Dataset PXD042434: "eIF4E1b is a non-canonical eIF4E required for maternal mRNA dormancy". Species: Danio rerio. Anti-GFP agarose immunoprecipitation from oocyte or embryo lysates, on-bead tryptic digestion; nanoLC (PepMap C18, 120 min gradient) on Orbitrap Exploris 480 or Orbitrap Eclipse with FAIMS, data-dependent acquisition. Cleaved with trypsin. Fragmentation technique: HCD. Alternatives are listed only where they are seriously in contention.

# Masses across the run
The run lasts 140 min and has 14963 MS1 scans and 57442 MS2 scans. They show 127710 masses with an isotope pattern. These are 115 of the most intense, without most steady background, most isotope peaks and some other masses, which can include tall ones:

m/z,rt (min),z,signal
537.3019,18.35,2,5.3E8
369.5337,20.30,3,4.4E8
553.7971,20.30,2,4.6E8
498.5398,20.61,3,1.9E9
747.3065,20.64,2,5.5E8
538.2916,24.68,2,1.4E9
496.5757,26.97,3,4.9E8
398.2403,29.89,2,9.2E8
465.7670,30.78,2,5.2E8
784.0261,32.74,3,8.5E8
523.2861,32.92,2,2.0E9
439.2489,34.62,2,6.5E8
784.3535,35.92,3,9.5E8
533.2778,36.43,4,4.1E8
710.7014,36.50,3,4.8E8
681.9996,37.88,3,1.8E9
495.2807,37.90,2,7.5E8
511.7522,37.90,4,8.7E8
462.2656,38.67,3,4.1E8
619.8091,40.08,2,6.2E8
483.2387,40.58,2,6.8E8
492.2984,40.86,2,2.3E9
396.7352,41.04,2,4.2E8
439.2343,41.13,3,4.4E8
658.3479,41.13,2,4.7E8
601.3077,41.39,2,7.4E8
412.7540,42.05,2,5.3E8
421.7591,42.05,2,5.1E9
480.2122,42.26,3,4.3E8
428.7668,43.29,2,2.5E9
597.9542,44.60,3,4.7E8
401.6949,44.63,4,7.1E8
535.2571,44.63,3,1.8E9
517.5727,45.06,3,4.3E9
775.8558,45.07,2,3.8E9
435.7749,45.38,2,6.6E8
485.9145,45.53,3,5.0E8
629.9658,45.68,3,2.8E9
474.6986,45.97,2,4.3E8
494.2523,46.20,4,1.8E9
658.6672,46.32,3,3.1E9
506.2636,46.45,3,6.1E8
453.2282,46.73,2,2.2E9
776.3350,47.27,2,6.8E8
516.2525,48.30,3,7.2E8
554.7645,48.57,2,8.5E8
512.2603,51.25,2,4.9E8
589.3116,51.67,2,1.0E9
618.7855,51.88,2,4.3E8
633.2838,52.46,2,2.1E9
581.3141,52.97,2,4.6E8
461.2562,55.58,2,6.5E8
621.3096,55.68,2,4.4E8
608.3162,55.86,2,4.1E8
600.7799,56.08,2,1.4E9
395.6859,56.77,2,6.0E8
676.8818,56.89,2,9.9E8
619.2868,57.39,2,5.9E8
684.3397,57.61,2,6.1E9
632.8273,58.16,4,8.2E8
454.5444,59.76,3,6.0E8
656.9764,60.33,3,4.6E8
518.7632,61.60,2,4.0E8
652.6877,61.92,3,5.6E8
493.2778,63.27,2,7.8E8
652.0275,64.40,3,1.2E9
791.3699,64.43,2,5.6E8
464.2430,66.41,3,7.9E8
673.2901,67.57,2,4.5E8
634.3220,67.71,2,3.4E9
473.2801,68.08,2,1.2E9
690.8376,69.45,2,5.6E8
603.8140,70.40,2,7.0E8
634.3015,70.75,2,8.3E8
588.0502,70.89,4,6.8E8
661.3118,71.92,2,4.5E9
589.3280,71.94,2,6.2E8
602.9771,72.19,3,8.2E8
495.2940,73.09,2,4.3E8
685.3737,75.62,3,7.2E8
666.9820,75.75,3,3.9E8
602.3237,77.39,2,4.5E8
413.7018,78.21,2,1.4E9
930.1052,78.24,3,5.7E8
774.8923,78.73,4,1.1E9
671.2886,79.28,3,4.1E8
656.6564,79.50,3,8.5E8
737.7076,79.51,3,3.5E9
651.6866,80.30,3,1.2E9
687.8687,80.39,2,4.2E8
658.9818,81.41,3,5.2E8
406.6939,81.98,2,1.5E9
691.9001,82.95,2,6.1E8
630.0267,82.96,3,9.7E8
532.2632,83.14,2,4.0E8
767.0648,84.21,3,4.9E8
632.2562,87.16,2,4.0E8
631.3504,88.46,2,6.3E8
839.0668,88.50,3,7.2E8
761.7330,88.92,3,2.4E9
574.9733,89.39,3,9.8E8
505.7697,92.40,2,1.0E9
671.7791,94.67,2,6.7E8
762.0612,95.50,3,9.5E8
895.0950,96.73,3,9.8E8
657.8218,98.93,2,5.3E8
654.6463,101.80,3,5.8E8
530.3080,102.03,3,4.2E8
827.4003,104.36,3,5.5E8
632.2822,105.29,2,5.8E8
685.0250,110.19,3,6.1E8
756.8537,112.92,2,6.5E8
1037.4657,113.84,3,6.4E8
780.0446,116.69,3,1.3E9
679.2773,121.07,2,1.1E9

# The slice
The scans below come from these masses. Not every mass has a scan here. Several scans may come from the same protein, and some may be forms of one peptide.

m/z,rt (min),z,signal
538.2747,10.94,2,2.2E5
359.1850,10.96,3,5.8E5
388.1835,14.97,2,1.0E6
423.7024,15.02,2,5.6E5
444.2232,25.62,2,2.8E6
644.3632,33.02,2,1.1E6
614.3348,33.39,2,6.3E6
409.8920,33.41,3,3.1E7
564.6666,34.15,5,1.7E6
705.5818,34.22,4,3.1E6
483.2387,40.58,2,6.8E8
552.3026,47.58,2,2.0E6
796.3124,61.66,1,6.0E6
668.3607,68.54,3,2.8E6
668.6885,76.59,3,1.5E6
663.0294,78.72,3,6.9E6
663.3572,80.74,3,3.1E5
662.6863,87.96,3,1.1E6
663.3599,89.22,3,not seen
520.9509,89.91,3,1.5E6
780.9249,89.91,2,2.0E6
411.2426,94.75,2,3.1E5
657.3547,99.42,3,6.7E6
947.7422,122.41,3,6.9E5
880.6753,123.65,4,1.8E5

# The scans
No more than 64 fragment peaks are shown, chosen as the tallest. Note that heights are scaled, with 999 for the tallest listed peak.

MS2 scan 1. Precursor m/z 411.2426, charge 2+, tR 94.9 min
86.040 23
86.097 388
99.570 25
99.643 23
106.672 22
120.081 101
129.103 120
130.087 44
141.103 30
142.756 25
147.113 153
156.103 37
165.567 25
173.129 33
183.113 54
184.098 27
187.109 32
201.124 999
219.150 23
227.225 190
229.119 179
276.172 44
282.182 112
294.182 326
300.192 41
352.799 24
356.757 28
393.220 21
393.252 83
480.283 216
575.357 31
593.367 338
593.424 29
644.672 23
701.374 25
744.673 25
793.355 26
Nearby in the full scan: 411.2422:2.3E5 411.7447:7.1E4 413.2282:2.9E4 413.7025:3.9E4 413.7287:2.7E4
Rank 1: DLLSVFK
How sure: high
From: RNA-binding motif protein 34 (rbm34, Q6DHU2)
Identified fragments: 201.124 is a2, 86.097 is imm. L/I, 593.367 is y5, 294.182 is y2, 480.283 is y4, 229.119 is b2, 147.113 is y1, 129.103 is y1-H2O, 282.182 is int(LSV-H2O), 120.081 is imm. F, 393.252 is y3, 130.087 is y1-NH3, 276.172 is y2-H2O, 300.192 is int(LSV), 187.109 is int(SV), 575.357 is y5-H2O

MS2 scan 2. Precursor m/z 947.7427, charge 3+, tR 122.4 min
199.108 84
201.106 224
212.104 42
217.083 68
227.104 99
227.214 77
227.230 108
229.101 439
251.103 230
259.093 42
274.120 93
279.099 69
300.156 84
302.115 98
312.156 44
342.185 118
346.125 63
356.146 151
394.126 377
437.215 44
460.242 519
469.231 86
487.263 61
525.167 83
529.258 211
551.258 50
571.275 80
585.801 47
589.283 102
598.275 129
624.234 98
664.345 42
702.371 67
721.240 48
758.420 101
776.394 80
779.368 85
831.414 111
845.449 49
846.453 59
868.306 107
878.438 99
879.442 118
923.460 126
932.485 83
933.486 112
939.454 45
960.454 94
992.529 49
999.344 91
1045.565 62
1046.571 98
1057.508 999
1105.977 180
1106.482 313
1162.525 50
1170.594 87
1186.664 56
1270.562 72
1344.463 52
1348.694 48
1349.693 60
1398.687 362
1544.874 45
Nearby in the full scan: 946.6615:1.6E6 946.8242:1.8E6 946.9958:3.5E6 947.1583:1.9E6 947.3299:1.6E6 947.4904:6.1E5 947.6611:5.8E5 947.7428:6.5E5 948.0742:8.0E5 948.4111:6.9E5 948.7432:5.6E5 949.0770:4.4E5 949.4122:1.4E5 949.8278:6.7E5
Rank 1: DYDMVDEMSEEVPMIPEEIEPSEK
How sure: very high
From: Gap junction protein gamma 4a.1 isoform X1 (gjc4a.1, A0AC58JQ11)
Identified fragments: 1057.508 is y9, 460.242 is y4, 229.101 is int(PM), 394.126 is b3, 1398.687 is y12, 251.103 is a2, 201.106 is int(PM-CO), 529.258 is y9++, 356.146 is int(PEE), 598.275 is int(PEEIE), 342.185 is int(PMI), 831.414 is y7, 868.306 is b7, 589.283 is y5, 227.104 is int(PE), 624.234 is b5, 960.454 is y8, 999.344 is b8, 1170.594 is y10, 469.231 is int(IPEE), 199.108 is int(PE-CO), 525.167 is b4, 571.275 is y5-H2O, 279.099 is b2, 217.083 is int(SE), 702.371 is y6, 346.125 is int(SEE), 1344.463 is b11, 585.801 is y10++, 259.093 is int(EE)

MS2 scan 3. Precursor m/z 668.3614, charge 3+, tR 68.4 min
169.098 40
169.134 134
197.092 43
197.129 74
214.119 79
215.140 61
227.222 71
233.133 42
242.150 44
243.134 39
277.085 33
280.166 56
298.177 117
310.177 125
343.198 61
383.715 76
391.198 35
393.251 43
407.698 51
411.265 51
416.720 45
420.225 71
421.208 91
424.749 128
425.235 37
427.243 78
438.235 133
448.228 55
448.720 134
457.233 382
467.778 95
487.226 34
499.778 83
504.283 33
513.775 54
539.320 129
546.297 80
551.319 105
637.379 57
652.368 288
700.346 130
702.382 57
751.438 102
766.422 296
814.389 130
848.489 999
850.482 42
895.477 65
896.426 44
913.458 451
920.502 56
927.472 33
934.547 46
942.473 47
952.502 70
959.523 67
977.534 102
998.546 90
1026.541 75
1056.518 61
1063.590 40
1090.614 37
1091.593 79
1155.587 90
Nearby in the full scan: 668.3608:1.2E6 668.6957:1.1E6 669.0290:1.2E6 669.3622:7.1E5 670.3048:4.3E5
Rank 1: VNGRPLEM[Oxidation]IEPVTLQYK
How sure: very high
From: Small ribosomal subunit protein uS9 (rps16, Q1LWH1)
Identified fragments: 848.489 is y7, 913.458 is b8, 457.233 is b8++, 766.422 is b7, 652.368 is y5, 448.720 is b8-NH3++, 169.134 is int(PV-CO), 438.235 is y3, 539.320 is int(PVTLQ), 424.749 is y7++, 310.177 is y2, 298.177 is int(PVT), 551.319 is y4, 751.438 is y6, 977.534 is y8, 421.208 is y3-NH3, 998.546 is a9, 1155.587 is b10, 1091.593 is b10-CH4SO, 214.119 is b2, 427.243 is b4, 383.715 is b7++, 1026.541 is b9, 197.129 is int(PV), 420.225 is y3-H2O, 952.502 is y16++, 959.523 is y8-H2O, 895.477 is y15++, 343.198 is int(TLQ), 215.140 is int(TL), 637.379 is b6, 702.382 is int(PVTLQY), 280.166 is int(PVT-H2O), 920.502 is y16-CH4SO++, 448.228 is b8-H2O++, 513.775 is b9++, 411.265 is int(PVTL), 242.150 is int(LQ), 896.426 is b8-NH3, 197.092 is b2-NH3, 243.134 is int(LE), 1090.614 is y9, 487.226 is int(PLEM[Oxidation]), 277.085 is int(EM[Oxidation])

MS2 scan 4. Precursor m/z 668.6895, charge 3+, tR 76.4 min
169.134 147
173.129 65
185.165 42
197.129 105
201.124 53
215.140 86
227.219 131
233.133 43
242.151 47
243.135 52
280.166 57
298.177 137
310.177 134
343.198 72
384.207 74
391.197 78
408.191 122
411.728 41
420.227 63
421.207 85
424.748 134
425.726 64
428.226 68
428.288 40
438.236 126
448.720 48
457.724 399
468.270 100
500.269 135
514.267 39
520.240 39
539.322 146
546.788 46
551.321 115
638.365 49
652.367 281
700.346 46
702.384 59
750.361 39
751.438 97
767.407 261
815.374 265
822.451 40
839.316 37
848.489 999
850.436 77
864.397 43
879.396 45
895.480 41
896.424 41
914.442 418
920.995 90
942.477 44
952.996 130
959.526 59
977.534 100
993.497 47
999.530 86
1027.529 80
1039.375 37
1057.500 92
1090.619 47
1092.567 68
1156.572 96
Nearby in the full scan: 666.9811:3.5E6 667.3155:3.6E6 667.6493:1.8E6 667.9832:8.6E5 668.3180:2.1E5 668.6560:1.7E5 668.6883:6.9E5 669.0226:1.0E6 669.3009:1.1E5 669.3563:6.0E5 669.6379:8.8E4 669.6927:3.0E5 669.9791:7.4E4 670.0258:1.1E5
Relative to scan 3, this peptide measures about 0.98 Da heavier. The peaks in common include that scan's y4, y5, y6, y7, y7++, y8, y9 and y15++. Moved by the same mass, divided by the ion's charge: scan 3's b4 to 428.226, b6 to 638.365, b7 to 767.407, b7++ to 384.207, b8 to 914.442.
Rank 1: VN[Deamidated]GRPLEM[Oxidation]IEPVTLQYK
How sure: very high
From: Small ribosomal subunit protein uS9 (rps16, Q1LWH1)
Identified fragments: 848.489 is y7, 914.442 is b8, 457.724 is b8++, 652.367 is y5, 767.407 is b7, 169.134 is int(PV-CO), 539.322 is int(PVTLQ), 298.177 is int(PVT), 424.748 is y7++, 310.177 is y2, 952.996 is y16++, 438.236 is y3, 551.321 is y4, 197.129 is int(PV), 977.534 is y8, 751.438 is y6, 1156.572 is b10, 920.995 is y16-CH4SO++, 999.530 is a9, 215.140 is int(TL), 421.207 is y3-NH3, 1027.529 is b9, 384.207 is b7++, 343.198 is int(TLQ), 1092.567 is b10-CH4SO, 428.226 is b4, 173.129 is int(VT-CO), 420.227 is y3-H2O, 702.384 is int(PVTLQY), 959.526 is y8-H2O, 280.166 is int(PVT-H2O), 201.124 is int(VT), 243.135 is int(LE), 638.365 is b6, 448.720 is b8-H2O++, 1090.619 is y9, 242.151 is int(LQ), 896.424 is b8-H2O, 895.480 is y15++, 514.267 is b9++

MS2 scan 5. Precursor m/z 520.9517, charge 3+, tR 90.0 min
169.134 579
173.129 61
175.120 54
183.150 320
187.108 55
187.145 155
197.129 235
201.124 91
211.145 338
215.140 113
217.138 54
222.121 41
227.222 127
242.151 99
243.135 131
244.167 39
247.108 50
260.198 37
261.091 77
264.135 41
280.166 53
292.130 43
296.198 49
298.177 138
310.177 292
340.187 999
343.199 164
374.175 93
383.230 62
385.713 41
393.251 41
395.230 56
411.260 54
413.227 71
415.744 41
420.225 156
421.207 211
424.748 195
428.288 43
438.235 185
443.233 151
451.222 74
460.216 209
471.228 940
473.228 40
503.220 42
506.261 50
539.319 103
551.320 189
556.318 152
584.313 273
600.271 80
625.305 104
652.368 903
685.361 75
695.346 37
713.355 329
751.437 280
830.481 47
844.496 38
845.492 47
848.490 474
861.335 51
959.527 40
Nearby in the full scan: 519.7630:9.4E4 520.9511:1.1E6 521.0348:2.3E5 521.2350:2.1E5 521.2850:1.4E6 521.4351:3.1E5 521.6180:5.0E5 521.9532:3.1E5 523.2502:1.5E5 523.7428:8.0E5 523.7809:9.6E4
Relative to scan 3, the neutral mass is about 442.23 Da lighter. The peaks in common include scan 3's y2, y3, y4, y5, y6, y7 and y7++. Shifted by that mass: that scan's b8 to 471.228 (b4 here), b9 to 584.313 (b5 here), b10 to 713.355 (b6 here).
Rank 1: PLEMIEPVTLQYK
How sure: very high
From: Small ribosomal subunit protein uS9 (rps16, Q1LWH1)
Identified fragments: 340.187 is b3, 471.228 is b4, 652.368 is y5, 169.134 is int(PV-CO), 848.490 is y7, 211.145 is b2, 713.355 is b6, 183.150 is a2, 310.177 is y2, 751.437 is y6, 584.313 is b5, 197.129 is int(PV), 421.207 is y3-NH3, 424.748 is y7++, 551.320 is y4, 438.235 is y3, 343.199 is int(TLQ), 420.225 is y3-H2O, 187.145 is int(TL-CO), 556.318 is a5, 443.233 is a4, 298.177 is int(PVT), 243.135 is int(LE), 215.140 is int(TL), 539.319 is int(PVTLQ), 242.151 is int(LQ), 374.175 is int(LEM), 201.124 is int(VT), 261.091 is int(EM), 685.361 is a6, 173.129 is int(VT-CO), 411.260 is int(PVTL), 280.166 is int(PVT-H2O), 506.261 is int(TLQY), 830.481 is y7-H2O, 292.130 is int(QY), 503.220 is int(EMIE), 264.135 is int(QY-CO), 415.744 is y7-H2O++, 959.527 is y8-H2O, 695.346 is b6-H2O

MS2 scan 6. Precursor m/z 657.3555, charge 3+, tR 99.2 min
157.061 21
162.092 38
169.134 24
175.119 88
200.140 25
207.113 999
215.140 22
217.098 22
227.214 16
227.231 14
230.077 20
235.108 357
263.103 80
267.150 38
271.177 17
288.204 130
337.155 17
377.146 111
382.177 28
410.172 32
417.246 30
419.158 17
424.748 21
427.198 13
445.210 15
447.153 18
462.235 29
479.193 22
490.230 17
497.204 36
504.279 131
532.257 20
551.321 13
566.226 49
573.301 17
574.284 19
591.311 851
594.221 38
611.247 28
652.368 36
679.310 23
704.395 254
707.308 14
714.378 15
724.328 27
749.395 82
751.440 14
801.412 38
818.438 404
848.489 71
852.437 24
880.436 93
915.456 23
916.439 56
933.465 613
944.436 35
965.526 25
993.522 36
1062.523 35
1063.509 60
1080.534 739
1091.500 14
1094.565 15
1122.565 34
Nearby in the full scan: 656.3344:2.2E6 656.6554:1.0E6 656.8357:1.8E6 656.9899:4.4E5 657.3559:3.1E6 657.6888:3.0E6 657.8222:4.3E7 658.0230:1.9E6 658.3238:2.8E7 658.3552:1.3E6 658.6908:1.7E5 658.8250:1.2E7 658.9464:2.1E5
Rank 1: VN[Ammonia-loss]GRPLEMIEPVTLQYK
How sure: very low
From: Small ribosomal subunit protein uS9 (rps16, Q1LWH1), if the peptide is right
Identified fragments: 880.436 is b8, 749.395 is b7, 848.489 is y7, 652.368 is y5, 993.522 is b9, 1122.565 is b10, 965.526 is a9, 852.437 is a8, 424.748 is y7++, 1094.565 is a10, 751.440 is y6, 551.321 is y4

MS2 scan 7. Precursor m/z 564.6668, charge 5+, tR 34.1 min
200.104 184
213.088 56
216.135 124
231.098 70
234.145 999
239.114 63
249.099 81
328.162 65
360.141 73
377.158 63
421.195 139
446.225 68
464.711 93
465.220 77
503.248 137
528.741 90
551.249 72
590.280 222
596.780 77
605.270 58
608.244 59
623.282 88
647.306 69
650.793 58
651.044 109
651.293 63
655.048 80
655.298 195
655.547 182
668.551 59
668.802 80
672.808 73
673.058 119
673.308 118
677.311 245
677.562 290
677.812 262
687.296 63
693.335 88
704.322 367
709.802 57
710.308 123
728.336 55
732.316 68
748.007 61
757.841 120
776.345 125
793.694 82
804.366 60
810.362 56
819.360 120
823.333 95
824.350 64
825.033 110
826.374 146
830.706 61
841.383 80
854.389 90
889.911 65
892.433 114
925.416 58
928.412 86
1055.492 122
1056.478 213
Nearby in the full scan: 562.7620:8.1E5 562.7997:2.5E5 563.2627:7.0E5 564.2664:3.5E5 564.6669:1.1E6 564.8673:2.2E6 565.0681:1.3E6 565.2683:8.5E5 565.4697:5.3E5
Rank 1: IAQQHLDQAYHTEEVGASHNSGPDSK
How sure: very high
From: Gap junction protein gamma 4a.1 isoform X1 (gjc4a.1, A0AC58JQ11)
Identified fragments: 234.145 is y2, 704.322 is y7, 590.280 is y6, 1056.478 is y11, 200.104 is int(AQ), 826.374 is y16++, 421.195 is y8++, 503.248 is y5, 216.135 is y2-H2O, 710.308 is y20+++, 757.841 is y15++, 464.711 is y9++, 528.741 is y11++, 928.412 is y9, 793.694 is y22+++, 841.383 is y8, 465.220 is int(AQQH), 360.141 is int(TEE), 551.249 is y16+++, 231.098 is int(TE), 446.225 is y4, 328.162 is int(AQQ), 824.350 is y8-NH3, 239.114 is int(HT), 687.296 is y7-NH3, 748.007 is y21+++, 213.088 is int(PD)

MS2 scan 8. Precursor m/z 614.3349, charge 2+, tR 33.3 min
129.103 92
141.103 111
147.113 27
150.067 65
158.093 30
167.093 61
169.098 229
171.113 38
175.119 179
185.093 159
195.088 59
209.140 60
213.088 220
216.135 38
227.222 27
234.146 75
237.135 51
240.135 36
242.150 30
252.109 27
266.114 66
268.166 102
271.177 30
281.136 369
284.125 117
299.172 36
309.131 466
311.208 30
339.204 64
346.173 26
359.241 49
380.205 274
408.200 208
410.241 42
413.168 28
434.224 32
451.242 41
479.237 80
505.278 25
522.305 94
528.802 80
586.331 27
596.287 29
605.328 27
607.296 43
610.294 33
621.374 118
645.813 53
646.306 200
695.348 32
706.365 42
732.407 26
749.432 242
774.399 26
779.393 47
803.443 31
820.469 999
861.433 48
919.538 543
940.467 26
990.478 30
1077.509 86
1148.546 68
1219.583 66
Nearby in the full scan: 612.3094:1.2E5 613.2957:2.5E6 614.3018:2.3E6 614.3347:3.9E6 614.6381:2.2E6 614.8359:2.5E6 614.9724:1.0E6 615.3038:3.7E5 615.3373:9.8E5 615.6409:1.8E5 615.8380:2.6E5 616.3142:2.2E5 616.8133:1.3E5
Rank 1: GGGHVAQVYAIR
How sure: very high
From: Small ribosomal subunit protein uS9 (rps16, Q1LWH1)
Identified fragments: 820.469 is y7, 919.538 is y8, 309.131 is b4, 281.136 is a4, 380.205 is a5, 749.432 is y6, 408.200 is b5, 175.119 is y1, 621.374 is y5, 522.305 is y4, 528.802 is y9++, 479.237 is b6, 167.093 is int(GH-CO), 209.140 is int(HV-CO), 195.088 is int(GH), 237.135 is int(HV), 359.241 is y3, 607.296 is b7, 706.365 is b8, 451.242 is a6, 171.113 is int(VA), 299.172 is int(VAQ), 803.443 is y7-NH3, 271.177 is y2-NH3, 158.093 is y1-NH3, 252.109 is int(GGH), 605.328 is prec-H2O++, 732.407 is y6-NH3, 940.467 is b10, 505.278 is y4-NH3
Apparently also in the isolation window: DPAPAVAAASESKPDAESK (3+, m/z 614.30): 147.113 is y1, 213.088 is b2, 234.146 is y2, 284.125 is b3, 434.224 is y4, 646.306 is y6, 774.399 is y7, 861.433 is y8, 990.478 is y9, 1077.509 is y10, 1148.546 is y11, 1219.583 is y12

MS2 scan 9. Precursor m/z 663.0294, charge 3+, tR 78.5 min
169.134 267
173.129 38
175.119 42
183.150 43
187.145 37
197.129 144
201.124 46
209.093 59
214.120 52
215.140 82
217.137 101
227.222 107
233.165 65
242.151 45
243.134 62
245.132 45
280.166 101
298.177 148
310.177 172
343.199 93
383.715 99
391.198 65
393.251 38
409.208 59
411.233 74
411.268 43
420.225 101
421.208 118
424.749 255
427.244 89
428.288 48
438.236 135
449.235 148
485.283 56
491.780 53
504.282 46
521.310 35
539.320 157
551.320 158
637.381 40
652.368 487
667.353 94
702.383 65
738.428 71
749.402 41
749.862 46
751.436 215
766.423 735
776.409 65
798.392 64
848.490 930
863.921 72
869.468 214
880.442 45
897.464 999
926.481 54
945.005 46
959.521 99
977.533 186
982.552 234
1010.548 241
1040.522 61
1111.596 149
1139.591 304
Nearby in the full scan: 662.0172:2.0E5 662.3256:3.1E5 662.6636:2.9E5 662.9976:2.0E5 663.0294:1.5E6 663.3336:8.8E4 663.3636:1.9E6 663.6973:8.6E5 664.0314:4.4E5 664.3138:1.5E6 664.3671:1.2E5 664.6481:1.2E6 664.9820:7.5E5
Against scan 3, this peptide measures about 16.00 Da lighter. Recurring here: that scan's y2, y3, y4, y5, y6, y7, y7++ and y8. Shifted by that mass, divided by the ion's charge: that scan's b8 to 897.464, b8++ to 449.235, b9 to 1010.548, b10 to 1139.591.
Rank 1: VNGRPLEMIEPVTLQYK
How sure: very high
From: Small ribosomal subunit protein uS9 (rps16, Q1LWH1)
Identified fragments: 897.464 is b8, 848.490 is y7, 766.423 is b7, 652.368 is y5, 1139.591 is b10, 169.134 is int(PV-CO), 424.749 is y7++, 1010.548 is b9, 982.552 is a9, 751.436 is y6, 869.468 is a8, 977.533 is y8, 310.177 is y2, 551.320 is y4, 539.320 is int(PVTLQ), 1111.596 is a10, 449.235 is b8++, 298.177 is int(PVT), 197.129 is int(PV), 438.236 is y3, 421.208 is y3-NH3, 280.166 is int(PVT-H2O), 217.137 is int(MI-CO), 420.225 is y3-H2O, 383.715 is b7++, 959.521 is y8-H2O, 343.199 is int(TLQ), 427.244 is b4, 215.140 is int(TL), 738.428 is a7, 702.383 is int(PVTLQY), 243.134 is int(LE), 214.120 is b2, 201.124 is int(VT), 880.442 is b8-NH3, 242.151 is int(LQ), 245.132 is int(MI), 749.402 is b7-NH3, 637.381 is b6, 173.129 is int(VT-CO), 187.145 is int(TL-CO)

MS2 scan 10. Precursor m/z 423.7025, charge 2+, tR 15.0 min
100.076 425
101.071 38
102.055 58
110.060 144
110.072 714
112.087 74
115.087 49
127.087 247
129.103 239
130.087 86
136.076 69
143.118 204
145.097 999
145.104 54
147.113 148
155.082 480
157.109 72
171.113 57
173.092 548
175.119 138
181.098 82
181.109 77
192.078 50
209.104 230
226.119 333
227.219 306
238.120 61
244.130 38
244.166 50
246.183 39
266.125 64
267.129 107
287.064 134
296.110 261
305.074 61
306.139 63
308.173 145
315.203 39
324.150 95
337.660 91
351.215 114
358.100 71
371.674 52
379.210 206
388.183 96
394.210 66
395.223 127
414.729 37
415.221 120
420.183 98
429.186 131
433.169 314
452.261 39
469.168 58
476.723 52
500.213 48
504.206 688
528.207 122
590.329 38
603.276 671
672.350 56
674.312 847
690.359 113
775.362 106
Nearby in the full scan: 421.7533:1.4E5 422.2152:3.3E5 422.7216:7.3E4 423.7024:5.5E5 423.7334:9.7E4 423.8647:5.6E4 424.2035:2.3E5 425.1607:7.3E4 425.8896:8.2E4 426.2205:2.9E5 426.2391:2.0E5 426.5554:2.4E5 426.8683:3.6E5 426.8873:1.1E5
Rank 1: ATAVAHC[+45.9877]K
How sure: high
From: Small ribosomal subunit protein uS9 (rps16, Q1LWH1)
Identified fragments: 145.097 is a2, 674.312 is y6, 110.072 is imm. H, 504.206 is y4, 603.276 is y5, 173.092 is b2, 155.082 is b2-H2O, 226.119 is b3-H2O, 433.169 is y3, 296.110 is y2, 129.103 is y1-H2O, 209.104 is int(AH), 379.210 is int(AVAH), 143.118 is int(AV-CO), 147.113 is y1, 308.173 is int(VAH), 287.064 is int(HC[+45.9877]), 775.362 is y7, 388.183 is y7++, 337.660 is y6++, 130.087 is y1-NH3, 181.109 is int(AH-CO), 358.100 is int(AHC[+45.9877]), 171.113 is int(AV), 244.130 is b3

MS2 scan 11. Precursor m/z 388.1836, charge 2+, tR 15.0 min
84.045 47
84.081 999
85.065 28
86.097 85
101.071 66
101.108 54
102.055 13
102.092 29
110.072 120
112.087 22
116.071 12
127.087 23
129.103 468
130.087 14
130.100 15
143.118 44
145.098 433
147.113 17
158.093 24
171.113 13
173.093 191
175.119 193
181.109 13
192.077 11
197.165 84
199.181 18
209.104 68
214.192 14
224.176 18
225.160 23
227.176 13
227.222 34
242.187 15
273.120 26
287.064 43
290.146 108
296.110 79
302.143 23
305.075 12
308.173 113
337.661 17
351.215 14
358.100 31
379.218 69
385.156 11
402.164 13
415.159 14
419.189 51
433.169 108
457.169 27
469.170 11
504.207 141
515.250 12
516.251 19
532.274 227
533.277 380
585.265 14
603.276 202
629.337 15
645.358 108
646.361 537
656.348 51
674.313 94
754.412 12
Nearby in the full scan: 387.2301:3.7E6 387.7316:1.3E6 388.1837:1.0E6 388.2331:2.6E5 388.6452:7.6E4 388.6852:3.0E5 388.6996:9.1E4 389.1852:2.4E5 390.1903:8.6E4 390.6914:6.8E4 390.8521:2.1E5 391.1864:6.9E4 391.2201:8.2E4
Relative to scan 10, this peptide measures about 71.04 Da lighter. Recurring here: scan 10's y1, y2, y3, y4, y5, y6 and y6++. Moved by the same mass: that scan's b3 to 173.093 (b2 here).
Rank 1: TAVAHC[+45.9877]K
How sure: high
From: Small ribosomal subunit protein uS9 (rps16, Q1LWH1)
Identified fragments: 84.081 is imm. K-NH3, 129.103 is y1-H2O, 145.098 is a2, 603.276 is y5, 173.093 is b2, 504.207 is y4, 110.072 is imm. H, 308.173 is int(VAH), 433.169 is y3, 674.313 is y6, 296.110 is y2, 101.108 is imm. K, 358.100 is int(AHC[+45.9877]), 457.169 is int(VAHC[+45.9877]), 302.143 is y5++, 147.113 is y1, 337.661 is y6++, 415.159 is y3-H2O, 130.087 is y1-NH3

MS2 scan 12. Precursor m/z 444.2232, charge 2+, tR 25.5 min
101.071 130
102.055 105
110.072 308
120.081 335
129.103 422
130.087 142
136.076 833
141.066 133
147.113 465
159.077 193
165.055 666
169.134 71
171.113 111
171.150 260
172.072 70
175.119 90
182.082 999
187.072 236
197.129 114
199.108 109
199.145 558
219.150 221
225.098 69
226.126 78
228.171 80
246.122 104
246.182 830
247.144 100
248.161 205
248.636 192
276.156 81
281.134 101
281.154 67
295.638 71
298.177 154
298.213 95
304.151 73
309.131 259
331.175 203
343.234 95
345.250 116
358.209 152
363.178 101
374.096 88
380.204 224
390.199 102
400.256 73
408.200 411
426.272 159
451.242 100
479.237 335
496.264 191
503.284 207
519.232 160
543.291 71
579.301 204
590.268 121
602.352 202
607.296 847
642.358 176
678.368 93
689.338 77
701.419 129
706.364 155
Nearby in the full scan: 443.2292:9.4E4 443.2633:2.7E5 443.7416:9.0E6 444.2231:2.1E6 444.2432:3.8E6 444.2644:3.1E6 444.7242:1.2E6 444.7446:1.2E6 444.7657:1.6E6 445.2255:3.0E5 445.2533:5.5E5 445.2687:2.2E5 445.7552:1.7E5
Compared with scan 8, this peptide measures about 340.22 Da lighter. The peaks in common include that scan's b4, b5, b6, b7 and b8. Moved by the same mass: scan 8's y4 to 182.082 (y1 here).
Rank 1: GGGHVAQVY
How sure: very high
From: Small ribosomal subunit protein uS9 (rps16, Q1LWH1)
Identified fragments: 182.082 is y1, 607.296 is b7, 136.076 is imm. Y, 408.200 is b5, 479.237 is b6, 110.072 is imm. H, 309.131 is b4, 380.204 is a5, 579.301 is a7, 706.364 is b8, 101.071 is imm. Q, 590.268 is b7-NH3, 281.134 is a4, 451.242 is a6, 678.368 is a8, 689.338 is b8-NH3, 304.151 is b7++, 295.638 is b7-NH3++, 172.072 is b3

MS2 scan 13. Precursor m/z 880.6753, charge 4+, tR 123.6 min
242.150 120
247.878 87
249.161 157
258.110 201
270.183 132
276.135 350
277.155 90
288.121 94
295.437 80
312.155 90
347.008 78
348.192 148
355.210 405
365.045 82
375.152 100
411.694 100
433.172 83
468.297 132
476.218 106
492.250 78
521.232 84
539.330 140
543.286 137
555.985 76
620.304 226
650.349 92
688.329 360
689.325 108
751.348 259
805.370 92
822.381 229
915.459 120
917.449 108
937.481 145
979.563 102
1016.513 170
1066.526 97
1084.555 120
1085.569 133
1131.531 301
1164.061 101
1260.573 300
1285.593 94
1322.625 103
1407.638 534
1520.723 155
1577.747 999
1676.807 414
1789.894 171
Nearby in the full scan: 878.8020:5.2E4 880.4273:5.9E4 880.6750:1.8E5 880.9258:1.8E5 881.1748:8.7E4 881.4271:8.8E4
Rank 1: none found

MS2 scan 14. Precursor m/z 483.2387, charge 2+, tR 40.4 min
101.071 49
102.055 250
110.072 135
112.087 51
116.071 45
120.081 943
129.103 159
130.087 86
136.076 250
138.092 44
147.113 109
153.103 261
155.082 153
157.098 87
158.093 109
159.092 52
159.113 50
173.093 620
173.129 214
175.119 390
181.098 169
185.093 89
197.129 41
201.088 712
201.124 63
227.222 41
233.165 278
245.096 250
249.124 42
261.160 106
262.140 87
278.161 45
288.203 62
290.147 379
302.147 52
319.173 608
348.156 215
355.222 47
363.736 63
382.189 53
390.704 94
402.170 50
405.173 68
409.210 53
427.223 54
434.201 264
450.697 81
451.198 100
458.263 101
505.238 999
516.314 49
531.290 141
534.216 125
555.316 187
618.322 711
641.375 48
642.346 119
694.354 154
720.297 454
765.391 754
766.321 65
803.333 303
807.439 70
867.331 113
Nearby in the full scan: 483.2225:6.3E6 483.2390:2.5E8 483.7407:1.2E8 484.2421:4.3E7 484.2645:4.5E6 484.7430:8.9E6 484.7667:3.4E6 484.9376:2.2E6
Rank 1: AEFLADSGR
How sure: very high
From: Gap junction protein gamma 4a.1 isoform X1 (gjc4a.1, A0AC58JQ11)
Identified fragments: 505.238 is y5, 120.081 is imm. F, 765.391 is y7, 201.088 is b2, 618.322 is y6, 173.093 is a2, 319.173 is y3, 175.119 is y1, 233.165 is int(FL-CO), 434.201 is y4, 102.055 is imm. E, 348.156 is b3, 158.093 is y1-NH3, 261.160 is int(FL), 302.147 is y3-NH3, 112.087 is imm. R-NH3
Apparently also in the isolation window: RKVEQLYNELR (3+, m/z 483.27): 288.203 is y2, 531.290 is y4, 641.375 is b5, 694.354 is y5, 807.439 is y6

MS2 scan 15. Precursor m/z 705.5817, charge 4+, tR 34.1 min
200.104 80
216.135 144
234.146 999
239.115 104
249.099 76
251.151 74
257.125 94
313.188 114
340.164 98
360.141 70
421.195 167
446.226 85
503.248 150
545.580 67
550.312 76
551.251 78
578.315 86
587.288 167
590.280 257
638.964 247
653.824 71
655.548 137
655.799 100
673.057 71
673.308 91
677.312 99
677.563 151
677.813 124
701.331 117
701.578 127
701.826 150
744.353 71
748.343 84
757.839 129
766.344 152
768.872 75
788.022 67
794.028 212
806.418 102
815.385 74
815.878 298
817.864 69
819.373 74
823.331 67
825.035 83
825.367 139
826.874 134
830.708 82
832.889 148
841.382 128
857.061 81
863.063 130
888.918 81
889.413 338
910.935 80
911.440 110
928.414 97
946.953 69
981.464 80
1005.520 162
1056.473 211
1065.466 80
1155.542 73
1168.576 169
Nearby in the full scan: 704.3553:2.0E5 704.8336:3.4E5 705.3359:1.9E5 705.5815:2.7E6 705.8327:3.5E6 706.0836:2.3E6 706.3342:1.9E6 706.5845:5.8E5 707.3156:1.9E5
Same neutral mass as scan 7, in a different charge state and at about the same time. Shared peaks include that scan's y5, y6, y8, y8++, y9, y11, y15++ and y16+++.
Rank 1: IAQQHLDQAYHTEEVGASHNSGPDSK
How sure: very high
From: Gap junction protein gamma 4a.1 isoform X1 (gjc4a.1, A0AC58JQ11)
Identified fragments: 234.146 is y2, 590.280 is y6, 1056.473 is y11, 1168.576 is b10, 421.195 is y8++, 1005.520 is b9, 677.563 is y25++++ M+1, 503.248 is y5, 701.826 is prec-NH3++++ M+2, 832.889 is b14++, 216.135 is y2-H2O, 757.839 is y15++, 841.382 is y8, 701.578 is prec-NH3++++ M+1, 677.813 is y25++++ M+2, 701.331 is prec-NH3++++, 313.188 is b3, 911.440 is b16++ M+1, 239.115 is int(HT), 806.418 is b7, 677.312 is y25++++, 928.414 is y9, 257.125 is int(QQ), 446.226 is y4, 910.935 is b16++, 200.104 is int(AQ), 981.464 is b18-NH3++, 551.251 is y16+++, 251.151 is int(HL), 1155.542 is y12, 360.141 is int(TEE), 817.864 is y16-NH3++

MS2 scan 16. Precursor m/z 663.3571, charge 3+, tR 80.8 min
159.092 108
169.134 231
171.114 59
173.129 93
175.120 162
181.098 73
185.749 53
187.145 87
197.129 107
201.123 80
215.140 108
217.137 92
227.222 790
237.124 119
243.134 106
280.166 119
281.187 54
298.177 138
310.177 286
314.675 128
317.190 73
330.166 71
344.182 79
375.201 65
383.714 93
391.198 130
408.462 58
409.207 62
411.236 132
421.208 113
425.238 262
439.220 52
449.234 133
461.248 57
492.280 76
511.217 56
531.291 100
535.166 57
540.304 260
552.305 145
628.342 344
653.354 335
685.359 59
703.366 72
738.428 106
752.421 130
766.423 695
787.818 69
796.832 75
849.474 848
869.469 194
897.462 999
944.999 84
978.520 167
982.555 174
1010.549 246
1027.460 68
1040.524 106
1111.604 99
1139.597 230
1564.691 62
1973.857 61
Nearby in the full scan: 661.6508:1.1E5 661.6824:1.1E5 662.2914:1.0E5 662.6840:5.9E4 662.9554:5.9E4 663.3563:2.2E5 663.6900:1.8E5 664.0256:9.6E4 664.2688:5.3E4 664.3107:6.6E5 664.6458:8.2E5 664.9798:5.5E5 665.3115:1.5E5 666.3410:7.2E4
Compared with scan 9, this peptide measures about 0.98 Da heavier. Shared peaks include scan 9's b7, b7++, b8, b8++, b9, b10 and y2. Shifted by that mass: scan 9's y3 to 439.220, y4 to 552.305, y5 to 653.354, y6 to 752.421, y7 to 849.474.
Rank 1: VNGRPLEMIEPVTLQ[Deamidated]YK
How sure: very high
From: Small ribosomal subunit protein uS9 (rps16, Q1LWH1)
Identified fragments: 897.462 is b8, 849.474 is y7, 766.423 is b7, 653.354 is y5, 310.177 is y2, 425.238 is y7++, 540.304 is int(PVTLQ[Deamidated]), 1010.549 is b9, 169.134 is int(PV-CO), 1139.597 is b10, 869.469 is a8, 982.555 is a9, 978.520 is y8, 552.305 is y4, 298.177 is int(PVT), 449.234 is b8++, 752.421 is y6, 280.166 is int(PVT-H2O), 421.208 is y3-H2O, 215.140 is int(TL), 197.129 is int(PV), 243.134 is int(LE), 738.428 is a7, 173.129 is int(VT-CO), 383.714 is b7++, 187.145 is int(TL-CO), 944.999 is y16++, 201.123 is int(VT), 344.182 is int(TLQ[Deamidated]), 703.366 is int(PVTLQ[Deamidated]Y), 375.201 is b7-NH3++, 439.220 is y3

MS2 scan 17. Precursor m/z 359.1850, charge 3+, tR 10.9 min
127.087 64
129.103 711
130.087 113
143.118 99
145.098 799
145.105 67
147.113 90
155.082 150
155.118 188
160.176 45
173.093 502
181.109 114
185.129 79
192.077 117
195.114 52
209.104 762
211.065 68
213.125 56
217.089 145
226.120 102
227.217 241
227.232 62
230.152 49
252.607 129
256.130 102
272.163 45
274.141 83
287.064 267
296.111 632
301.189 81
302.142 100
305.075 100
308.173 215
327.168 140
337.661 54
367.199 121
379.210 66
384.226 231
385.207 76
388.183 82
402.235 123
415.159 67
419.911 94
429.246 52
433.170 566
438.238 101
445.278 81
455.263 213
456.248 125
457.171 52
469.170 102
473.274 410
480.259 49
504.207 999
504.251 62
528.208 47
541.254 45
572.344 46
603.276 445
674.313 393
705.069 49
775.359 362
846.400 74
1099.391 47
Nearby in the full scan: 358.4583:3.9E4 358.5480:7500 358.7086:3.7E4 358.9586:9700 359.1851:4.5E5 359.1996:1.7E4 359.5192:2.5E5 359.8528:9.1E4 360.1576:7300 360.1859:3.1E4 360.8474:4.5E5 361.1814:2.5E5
Against scan 10, this peptide measures about 229.14 Da heavier. The peaks in common include that scan's y2, y3, y4, y5, y6, y6++, y7 and y7++. Moved by the same mass: scan 10's b2 to 402.235 (b4 here), b3 to 473.274 (b5 here).
Rank 1: KTATAVAHC[+45.9877]K
How sure: high
From: Small ribosomal subunit protein uS9 (rps16, Q1LWH1)
Identified fragments: 504.207 is y4, 145.098 is int(TA-CO), 209.104 is int(AH), 129.103 is y1-H2O, 296.111 is y2, 433.170 is y3, 173.093 is int(TA), 603.276 is y5, 473.274 is b5, 674.313 is y6, 775.359 is y7, 287.064 is int(HC[+45.9877]), 384.226 is b4-H2O, 308.173 is int(VAH), 455.263 is b5-H2O, 155.082 is int(TA-H2O), 217.089 is y3++, 252.607 is y4++, 456.248 is b5-NH3, 402.235 is b4, 181.109 is int(AH-CO), 130.087 is y1-NH3, 256.130 is int(TAT-H2O), 302.142 is y5++, 147.113 is y1, 274.141 is int(TAT), 388.183 is y7++, 301.189 is b3, 445.278 is a5, 385.207 is b4-NH3, 846.400 is y8, 415.159 is y3-H2O, 379.210 is int(AVAH), 213.125 is b2-NH3, 337.661 is y6++, 457.171 is int(VAHC[+45.9877]), 230.152 is b2, 572.344 is b6, 272.163 is int(TAV)

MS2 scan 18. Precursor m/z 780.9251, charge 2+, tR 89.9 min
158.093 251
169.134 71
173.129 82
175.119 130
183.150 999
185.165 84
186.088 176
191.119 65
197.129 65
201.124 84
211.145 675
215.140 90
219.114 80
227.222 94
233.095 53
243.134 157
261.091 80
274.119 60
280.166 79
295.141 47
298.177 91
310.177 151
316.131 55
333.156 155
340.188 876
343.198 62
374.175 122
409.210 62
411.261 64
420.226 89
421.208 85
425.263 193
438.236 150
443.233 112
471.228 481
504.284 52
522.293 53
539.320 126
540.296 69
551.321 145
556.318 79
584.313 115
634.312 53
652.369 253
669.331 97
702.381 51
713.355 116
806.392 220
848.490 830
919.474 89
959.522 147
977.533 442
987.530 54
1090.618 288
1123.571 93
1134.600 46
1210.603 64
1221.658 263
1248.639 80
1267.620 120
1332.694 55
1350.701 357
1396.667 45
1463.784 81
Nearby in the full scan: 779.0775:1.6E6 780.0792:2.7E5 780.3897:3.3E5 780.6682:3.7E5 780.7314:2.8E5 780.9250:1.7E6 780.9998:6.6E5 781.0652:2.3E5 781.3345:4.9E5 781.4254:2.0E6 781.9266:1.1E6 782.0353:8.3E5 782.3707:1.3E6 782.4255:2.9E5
Same neutral mass as scan 5, in a different charge state and at about the same time. Recurring here: that scan's b4, b5, b6, y2, y3, y4, y5 and y7.
Rank 1: PLEMIEPVTLQYK
How sure: very high
From: Small ribosomal subunit protein uS9 (rps16, Q1LWH1)
Identified fragments: 183.150 is a2, 340.188 is b3, 848.490 is y7, 211.145 is b2, 471.228 is b4, 977.533 is y8, 1350.701 is y11, 1090.618 is y9, 1221.658 is y10, 652.369 is y5, 243.134 is int(LE), 310.177 is y2, 438.236 is y3, 959.522 is y8-H2O, 551.321 is y4, 539.320 is int(PVTLQ), 374.175 is int(LEM), 713.355 is b6, 584.313 is b5, 443.233 is a4, 298.177 is int(PVT), 215.140 is int(TL), 420.226 is y3-H2O, 421.208 is y3-NH3, 201.124 is int(VT), 173.129 is int(VT-CO), 1463.784 is y12, 261.091 is int(EM), 556.318 is a5, 280.166 is int(PVT-H2O), 169.134 is int(PV-CO), 197.129 is int(PV), 411.261 is int(PVTL), 343.198 is int(TLQ), 1332.694 is y11-H2O, 233.095 is int(EM-CO), 702.381 is int(PVTLQY)

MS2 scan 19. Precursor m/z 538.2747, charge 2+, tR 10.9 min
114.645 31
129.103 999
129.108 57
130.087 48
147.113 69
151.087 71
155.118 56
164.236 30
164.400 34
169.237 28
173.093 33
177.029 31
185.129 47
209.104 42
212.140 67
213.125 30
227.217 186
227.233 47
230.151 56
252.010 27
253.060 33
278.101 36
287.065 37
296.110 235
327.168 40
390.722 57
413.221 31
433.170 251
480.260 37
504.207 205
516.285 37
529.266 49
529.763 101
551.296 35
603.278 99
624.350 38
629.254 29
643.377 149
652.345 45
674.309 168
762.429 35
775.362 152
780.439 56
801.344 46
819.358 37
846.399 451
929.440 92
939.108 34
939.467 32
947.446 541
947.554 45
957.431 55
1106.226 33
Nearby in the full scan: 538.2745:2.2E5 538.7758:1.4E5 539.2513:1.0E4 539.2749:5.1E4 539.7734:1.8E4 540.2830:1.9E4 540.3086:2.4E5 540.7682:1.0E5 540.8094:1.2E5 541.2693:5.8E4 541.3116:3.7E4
The same neutral mass as scan 17, at another charge and at about the same time. Recurring here: scan 17's y1, y2, y3, y4, y5, y6, y7 and y8.
Rank 1: KTATAVAHC[+45.9877]K
How sure: high
From: Small ribosomal subunit protein uS9 (rps16, Q1LWH1)
Identified fragments: 129.103 is y1-H2O, 947.446 is y9, 846.399 is y8, 433.170 is y3, 296.110 is y2, 504.207 is y4, 674.309 is y6, 775.362 is y7, 643.377 is b7, 529.763 is prec-NH3++, 603.278 is y5, 929.440 is b9, 147.113 is y1, 212.140 is b2-H2O, 390.722 is b8++, 230.151 is b2, 780.439 is b8, 529.266 is prec-H2O++, 130.087 is y1-NH3, 209.104 is int(AH), 287.065 is int(HC[+45.9877]), 278.101 is y2-H2O, 762.429 is b8-H2O, 173.093 is int(TA), 213.125 is b2-NH3

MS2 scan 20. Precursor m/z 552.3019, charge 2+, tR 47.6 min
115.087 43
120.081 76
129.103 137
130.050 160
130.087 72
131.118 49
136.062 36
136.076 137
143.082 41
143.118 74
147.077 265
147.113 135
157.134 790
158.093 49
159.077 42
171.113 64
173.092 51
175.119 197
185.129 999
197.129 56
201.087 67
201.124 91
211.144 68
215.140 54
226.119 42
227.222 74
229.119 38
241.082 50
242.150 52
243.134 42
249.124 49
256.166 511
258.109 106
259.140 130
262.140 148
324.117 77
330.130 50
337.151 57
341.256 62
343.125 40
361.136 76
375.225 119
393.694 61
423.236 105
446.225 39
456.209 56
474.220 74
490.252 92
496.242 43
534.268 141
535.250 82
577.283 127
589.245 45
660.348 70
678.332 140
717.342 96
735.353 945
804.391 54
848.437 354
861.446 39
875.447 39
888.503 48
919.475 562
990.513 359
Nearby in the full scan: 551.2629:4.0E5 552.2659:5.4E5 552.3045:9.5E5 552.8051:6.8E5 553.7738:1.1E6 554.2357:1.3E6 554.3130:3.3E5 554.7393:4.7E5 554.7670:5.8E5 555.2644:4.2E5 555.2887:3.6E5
Rank 1: IAAIGTSDLDK
How sure: very high
From: Glutamate--cysteine ligase regulatory subunit (gclm, Q803D0)
Identified fragments: 185.129 is b2, 735.353 is y7, 157.134 is a2, 919.475 is y9, 256.166 is b3, 990.513 is y10, 848.437 is y8, 262.140 is y2, 678.332 is y6, 129.103 is y1-H2O, 147.113 is y1, 577.283 is y5, 375.225 is y3, 717.342 is y7-H2O, 490.252 is y4, 201.124 is int(DL-CO), 361.136 is int(GTSD), 143.118 is int(IG-CO), 130.087 is y1-NH3, 171.113 is int(IG), 242.150 is int(AIG), 115.087 is int(AA-CO), 159.077 is int(GT), 143.082 is int(AA), 229.119 is int(DL)

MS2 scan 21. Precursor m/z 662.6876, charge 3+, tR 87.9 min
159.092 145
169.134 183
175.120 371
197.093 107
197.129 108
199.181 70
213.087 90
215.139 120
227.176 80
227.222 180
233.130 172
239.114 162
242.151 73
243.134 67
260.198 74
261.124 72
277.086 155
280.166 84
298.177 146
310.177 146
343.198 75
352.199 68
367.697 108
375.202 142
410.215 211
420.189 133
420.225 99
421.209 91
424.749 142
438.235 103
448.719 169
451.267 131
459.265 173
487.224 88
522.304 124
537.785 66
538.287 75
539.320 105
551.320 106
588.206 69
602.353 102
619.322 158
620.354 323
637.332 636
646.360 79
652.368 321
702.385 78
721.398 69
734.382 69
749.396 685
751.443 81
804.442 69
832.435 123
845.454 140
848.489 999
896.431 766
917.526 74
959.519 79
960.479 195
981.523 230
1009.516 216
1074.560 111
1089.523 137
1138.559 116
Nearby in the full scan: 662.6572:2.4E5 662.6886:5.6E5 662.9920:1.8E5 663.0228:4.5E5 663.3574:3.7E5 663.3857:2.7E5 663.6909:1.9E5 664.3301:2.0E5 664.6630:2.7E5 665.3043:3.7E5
Against scan 3, this peptide measures about 17.02 Da lighter. The peaks in common include scan 3's y2, y3, y4, y5, y6, y7 and y7++. Moved by the same mass, divided by the ion's charge: that scan's b2 to 197.093, b4 to 410.215, b6 to 620.354, b7 to 749.396, b7++ to 375.202.
Rank 1: VN[Ammonia-loss]GRPLEM[Oxidation]IEPVTLQYK
How sure: moderate
From: Small ribosomal subunit protein uS9 (rps16, Q1LWH1), if the peptide is right
Identified fragments: 848.489 is y7, 896.431 is b8, 749.396 is b7, 620.354 is b6, 652.368 is y5, 981.523 is a9, 1009.516 is b9, 410.215 is b4, 169.134 is int(PV-CO), 448.719 is b8++, 277.086 is int(EM[Oxidation]), 298.177 is int(PVT), 310.177 is y2, 424.749 is y7++, 375.202 is b7++, 832.435 is b8-CH4SO, 215.139 is int(TL), 1138.559 is b10, 1074.560 is b10-CH4SO, 197.129 is int(PV), 197.093 is b2, 551.320 is y4, 539.320 is int(PVTLQ), 438.235 is y3, 420.225 is y3-H2O, 421.209 is y3-NH3, 487.224 is int(PLEM[Oxidation]), 280.166 is int(PVT-H2O), 751.443 is y6, 959.519 is y8-H2O, 702.385 is int(PVTLQY), 343.198 is int(TLQ), 242.151 is int(LQ), 721.398 is a7, 243.134 is int(LE)

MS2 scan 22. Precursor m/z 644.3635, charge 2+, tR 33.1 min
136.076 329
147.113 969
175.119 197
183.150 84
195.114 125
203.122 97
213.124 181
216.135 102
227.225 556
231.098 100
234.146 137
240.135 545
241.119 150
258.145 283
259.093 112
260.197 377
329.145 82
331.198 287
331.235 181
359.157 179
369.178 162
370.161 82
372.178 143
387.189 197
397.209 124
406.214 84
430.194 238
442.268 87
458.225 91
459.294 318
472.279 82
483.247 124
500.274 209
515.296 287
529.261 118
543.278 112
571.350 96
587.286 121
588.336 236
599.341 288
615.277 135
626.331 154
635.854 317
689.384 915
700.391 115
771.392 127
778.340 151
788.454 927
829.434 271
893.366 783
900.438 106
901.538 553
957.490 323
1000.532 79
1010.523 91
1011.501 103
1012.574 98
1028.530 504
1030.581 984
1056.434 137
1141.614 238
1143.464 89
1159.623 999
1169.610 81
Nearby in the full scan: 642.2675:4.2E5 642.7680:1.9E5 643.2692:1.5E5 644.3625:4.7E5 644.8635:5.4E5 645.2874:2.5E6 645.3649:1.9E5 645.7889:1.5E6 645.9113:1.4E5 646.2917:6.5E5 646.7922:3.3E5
Rank 1: KEELVTEQAIK
How sure: high
From: eIF5-mimic protein 2-A (bzw1a, Q6PD83) (or a close relative)
Identified fragments: 1159.623 is y10, 1030.581 is y9, 147.113 is y1, 788.454 is y7, 689.384 is y6, 901.538 is y8, 240.135 is b2-H2O, 1028.530 is b9, 260.197 is y2, 957.490 is b8, 459.294 is y4, 635.854 is prec-NH3++, 599.341 is b5, 258.145 is b2, 829.434 is b7, 430.194 is int(TEQA), 1141.614 is b10, 588.336 is y5, 500.274 is b4, 387.189 is b3, 331.235 is y3, 359.157 is int(TEQ), 369.178 is b3-H2O, 241.119 is b2-NH3, 372.178 is int(EEL), 483.247 is b4-NH3, 700.391 is b6, 259.093 is int(EE), 1011.501 is b9-NH3, 231.098 is int(TE), 1012.574 is y9-H2O, 571.350 is a5, 458.225 is int(VTEQ), 1010.523 is b9-H2O, 442.268 is y4-NH3, 406.214 is b7-H2O++, 370.161 is b3-NH3, 472.279 is a4, 329.145 is int(EQA), 1000.532 is a9

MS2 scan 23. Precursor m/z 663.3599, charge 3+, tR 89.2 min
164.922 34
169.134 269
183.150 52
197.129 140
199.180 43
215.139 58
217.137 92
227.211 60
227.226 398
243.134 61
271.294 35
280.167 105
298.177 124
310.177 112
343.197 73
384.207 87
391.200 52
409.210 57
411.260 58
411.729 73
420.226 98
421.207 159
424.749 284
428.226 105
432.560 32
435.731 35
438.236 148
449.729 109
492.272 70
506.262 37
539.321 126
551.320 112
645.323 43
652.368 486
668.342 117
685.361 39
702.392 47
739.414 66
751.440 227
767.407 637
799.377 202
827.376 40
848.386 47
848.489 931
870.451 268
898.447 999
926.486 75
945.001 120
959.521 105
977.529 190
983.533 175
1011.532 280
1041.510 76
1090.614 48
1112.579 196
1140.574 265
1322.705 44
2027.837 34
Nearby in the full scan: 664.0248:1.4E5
Compared with scan 9, this peptide measures about 0.99 Da heavier. Recurring here: that scan's y2, y3, y4, y5, y6, y7, y7++ and y8. Moved by the same mass, divided by the ion's charge: scan 9's b4 to 428.226, b7 to 767.407, b7++ to 384.207, b8 to 898.447, b8++ to 449.729.
Rank 1: VN[Deamidated]GRPLEMIEPVTLQYK
How sure: high
From: Small ribosomal subunit protein uS9 (rps16, Q1LWH1)
Identified fragments: 898.447 is b8, 848.489 is y7, 767.407 is b7, 652.368 is y5, 424.749 is y7++, 1011.532 is b9, 169.134 is int(PV-CO), 870.451 is a8, 1140.574 is b10, 751.440 is y6, 1112.579 is a10, 977.529 is y8, 983.533 is a9, 421.207 is y3-NH3, 438.236 is y3, 197.129 is int(PV), 539.321 is int(PVTLQ), 298.177 is int(PVT), 945.001 is y16++, 551.320 is y4, 310.177 is y2, 449.729 is b8++, 280.167 is int(PVT-H2O), 428.226 is b4, 959.521 is y8-H2O, 420.226 is y3-H2O, 384.207 is b7++, 343.197 is int(TLQ), 739.414 is a7, 243.134 is int(LE), 215.139 is int(TL), 411.260 is int(PVTL), 1090.614 is y9, 506.262 is int(TLQY)

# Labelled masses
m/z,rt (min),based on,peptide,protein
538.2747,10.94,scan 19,KTATAVAHC[+45.9877]K,rps16
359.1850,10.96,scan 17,KTATAVAHC[+45.9877]K,rps16
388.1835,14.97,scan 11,TAVAHC[+45.9877]K,rps16
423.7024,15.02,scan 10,ATAVAHC[+45.9877]K,rps16
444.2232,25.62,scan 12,GGGHVAQVY,rps16
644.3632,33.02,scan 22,KEELVTEQAIK,bzw1a (or a close relative)
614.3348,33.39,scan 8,GGGHVAQVYAIR,rps16
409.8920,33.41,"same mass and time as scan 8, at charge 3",GGGHVAQVYAIR,rps16
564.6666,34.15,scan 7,IAQQHLDQAYHTEEVGASHNSGPDSK,gjc4a.1
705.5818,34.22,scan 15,IAQQHLDQAYHTEEVGASHNSGPDSK,gjc4a.1
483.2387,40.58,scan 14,AEFLADSGR,gjc4a.1
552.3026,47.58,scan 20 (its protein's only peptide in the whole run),IAAIGTSDLDK,gclm (rests on one peptide)
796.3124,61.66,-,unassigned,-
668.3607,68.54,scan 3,VNGRPLEM[Oxidation]IEPVTLQYK,rps16
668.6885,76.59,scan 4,VN[Deamidated]GRPLEM[Oxidation]IEPVTLQYK,rps16
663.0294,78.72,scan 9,VNGRPLEMIEPVTLQYK,rps16
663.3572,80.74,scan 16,VNGRPLEMIEPVTLQ[Deamidated]YK,rps16
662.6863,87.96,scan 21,VN[Ammonia-loss]GRPLEM[Oxidation]IEPVTLQYK (uncertain),"rps16, if the peptide is right"
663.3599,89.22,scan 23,VN[Deamidated]GRPLEMIEPVTLQYK,rps16
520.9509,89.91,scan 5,PLEMIEPVTLQYK,rps16
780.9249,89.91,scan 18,PLEMIEPVTLQYK,rps16
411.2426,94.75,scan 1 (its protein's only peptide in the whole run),DLLSVFK,rbm34 (rests on one peptide)
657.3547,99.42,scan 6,VN[Ammonia-loss]GRPLEMIEPVTLQYK (only a guess),"rps16, if the peptide is right"
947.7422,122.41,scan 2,DYDMVDEMSEEVPMIPEEIEPSEK,gjc4a.1
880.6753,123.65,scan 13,unassigned,-

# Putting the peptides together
- Scans 2, 7, 14 and 15: 3 peptides of Gap junction protein gamma 4a.1 isoform X1 (gjc4a.1, A0AC58JQ11). These scans cover residues 125-148, 311-319 and 340-365 of its 391 residues.
- Scans 3, 4, 5, 8, 9, 10, 11, 12, 16, 17, 18, 19 and 23: 7 peptides of Small ribosomal subunit protein uS9 (rps16, Q1LWH1). These scans cover residues 17-26, 34-50 and 74-85 of its 146 residues. Scans 6 and 21 may belong here too.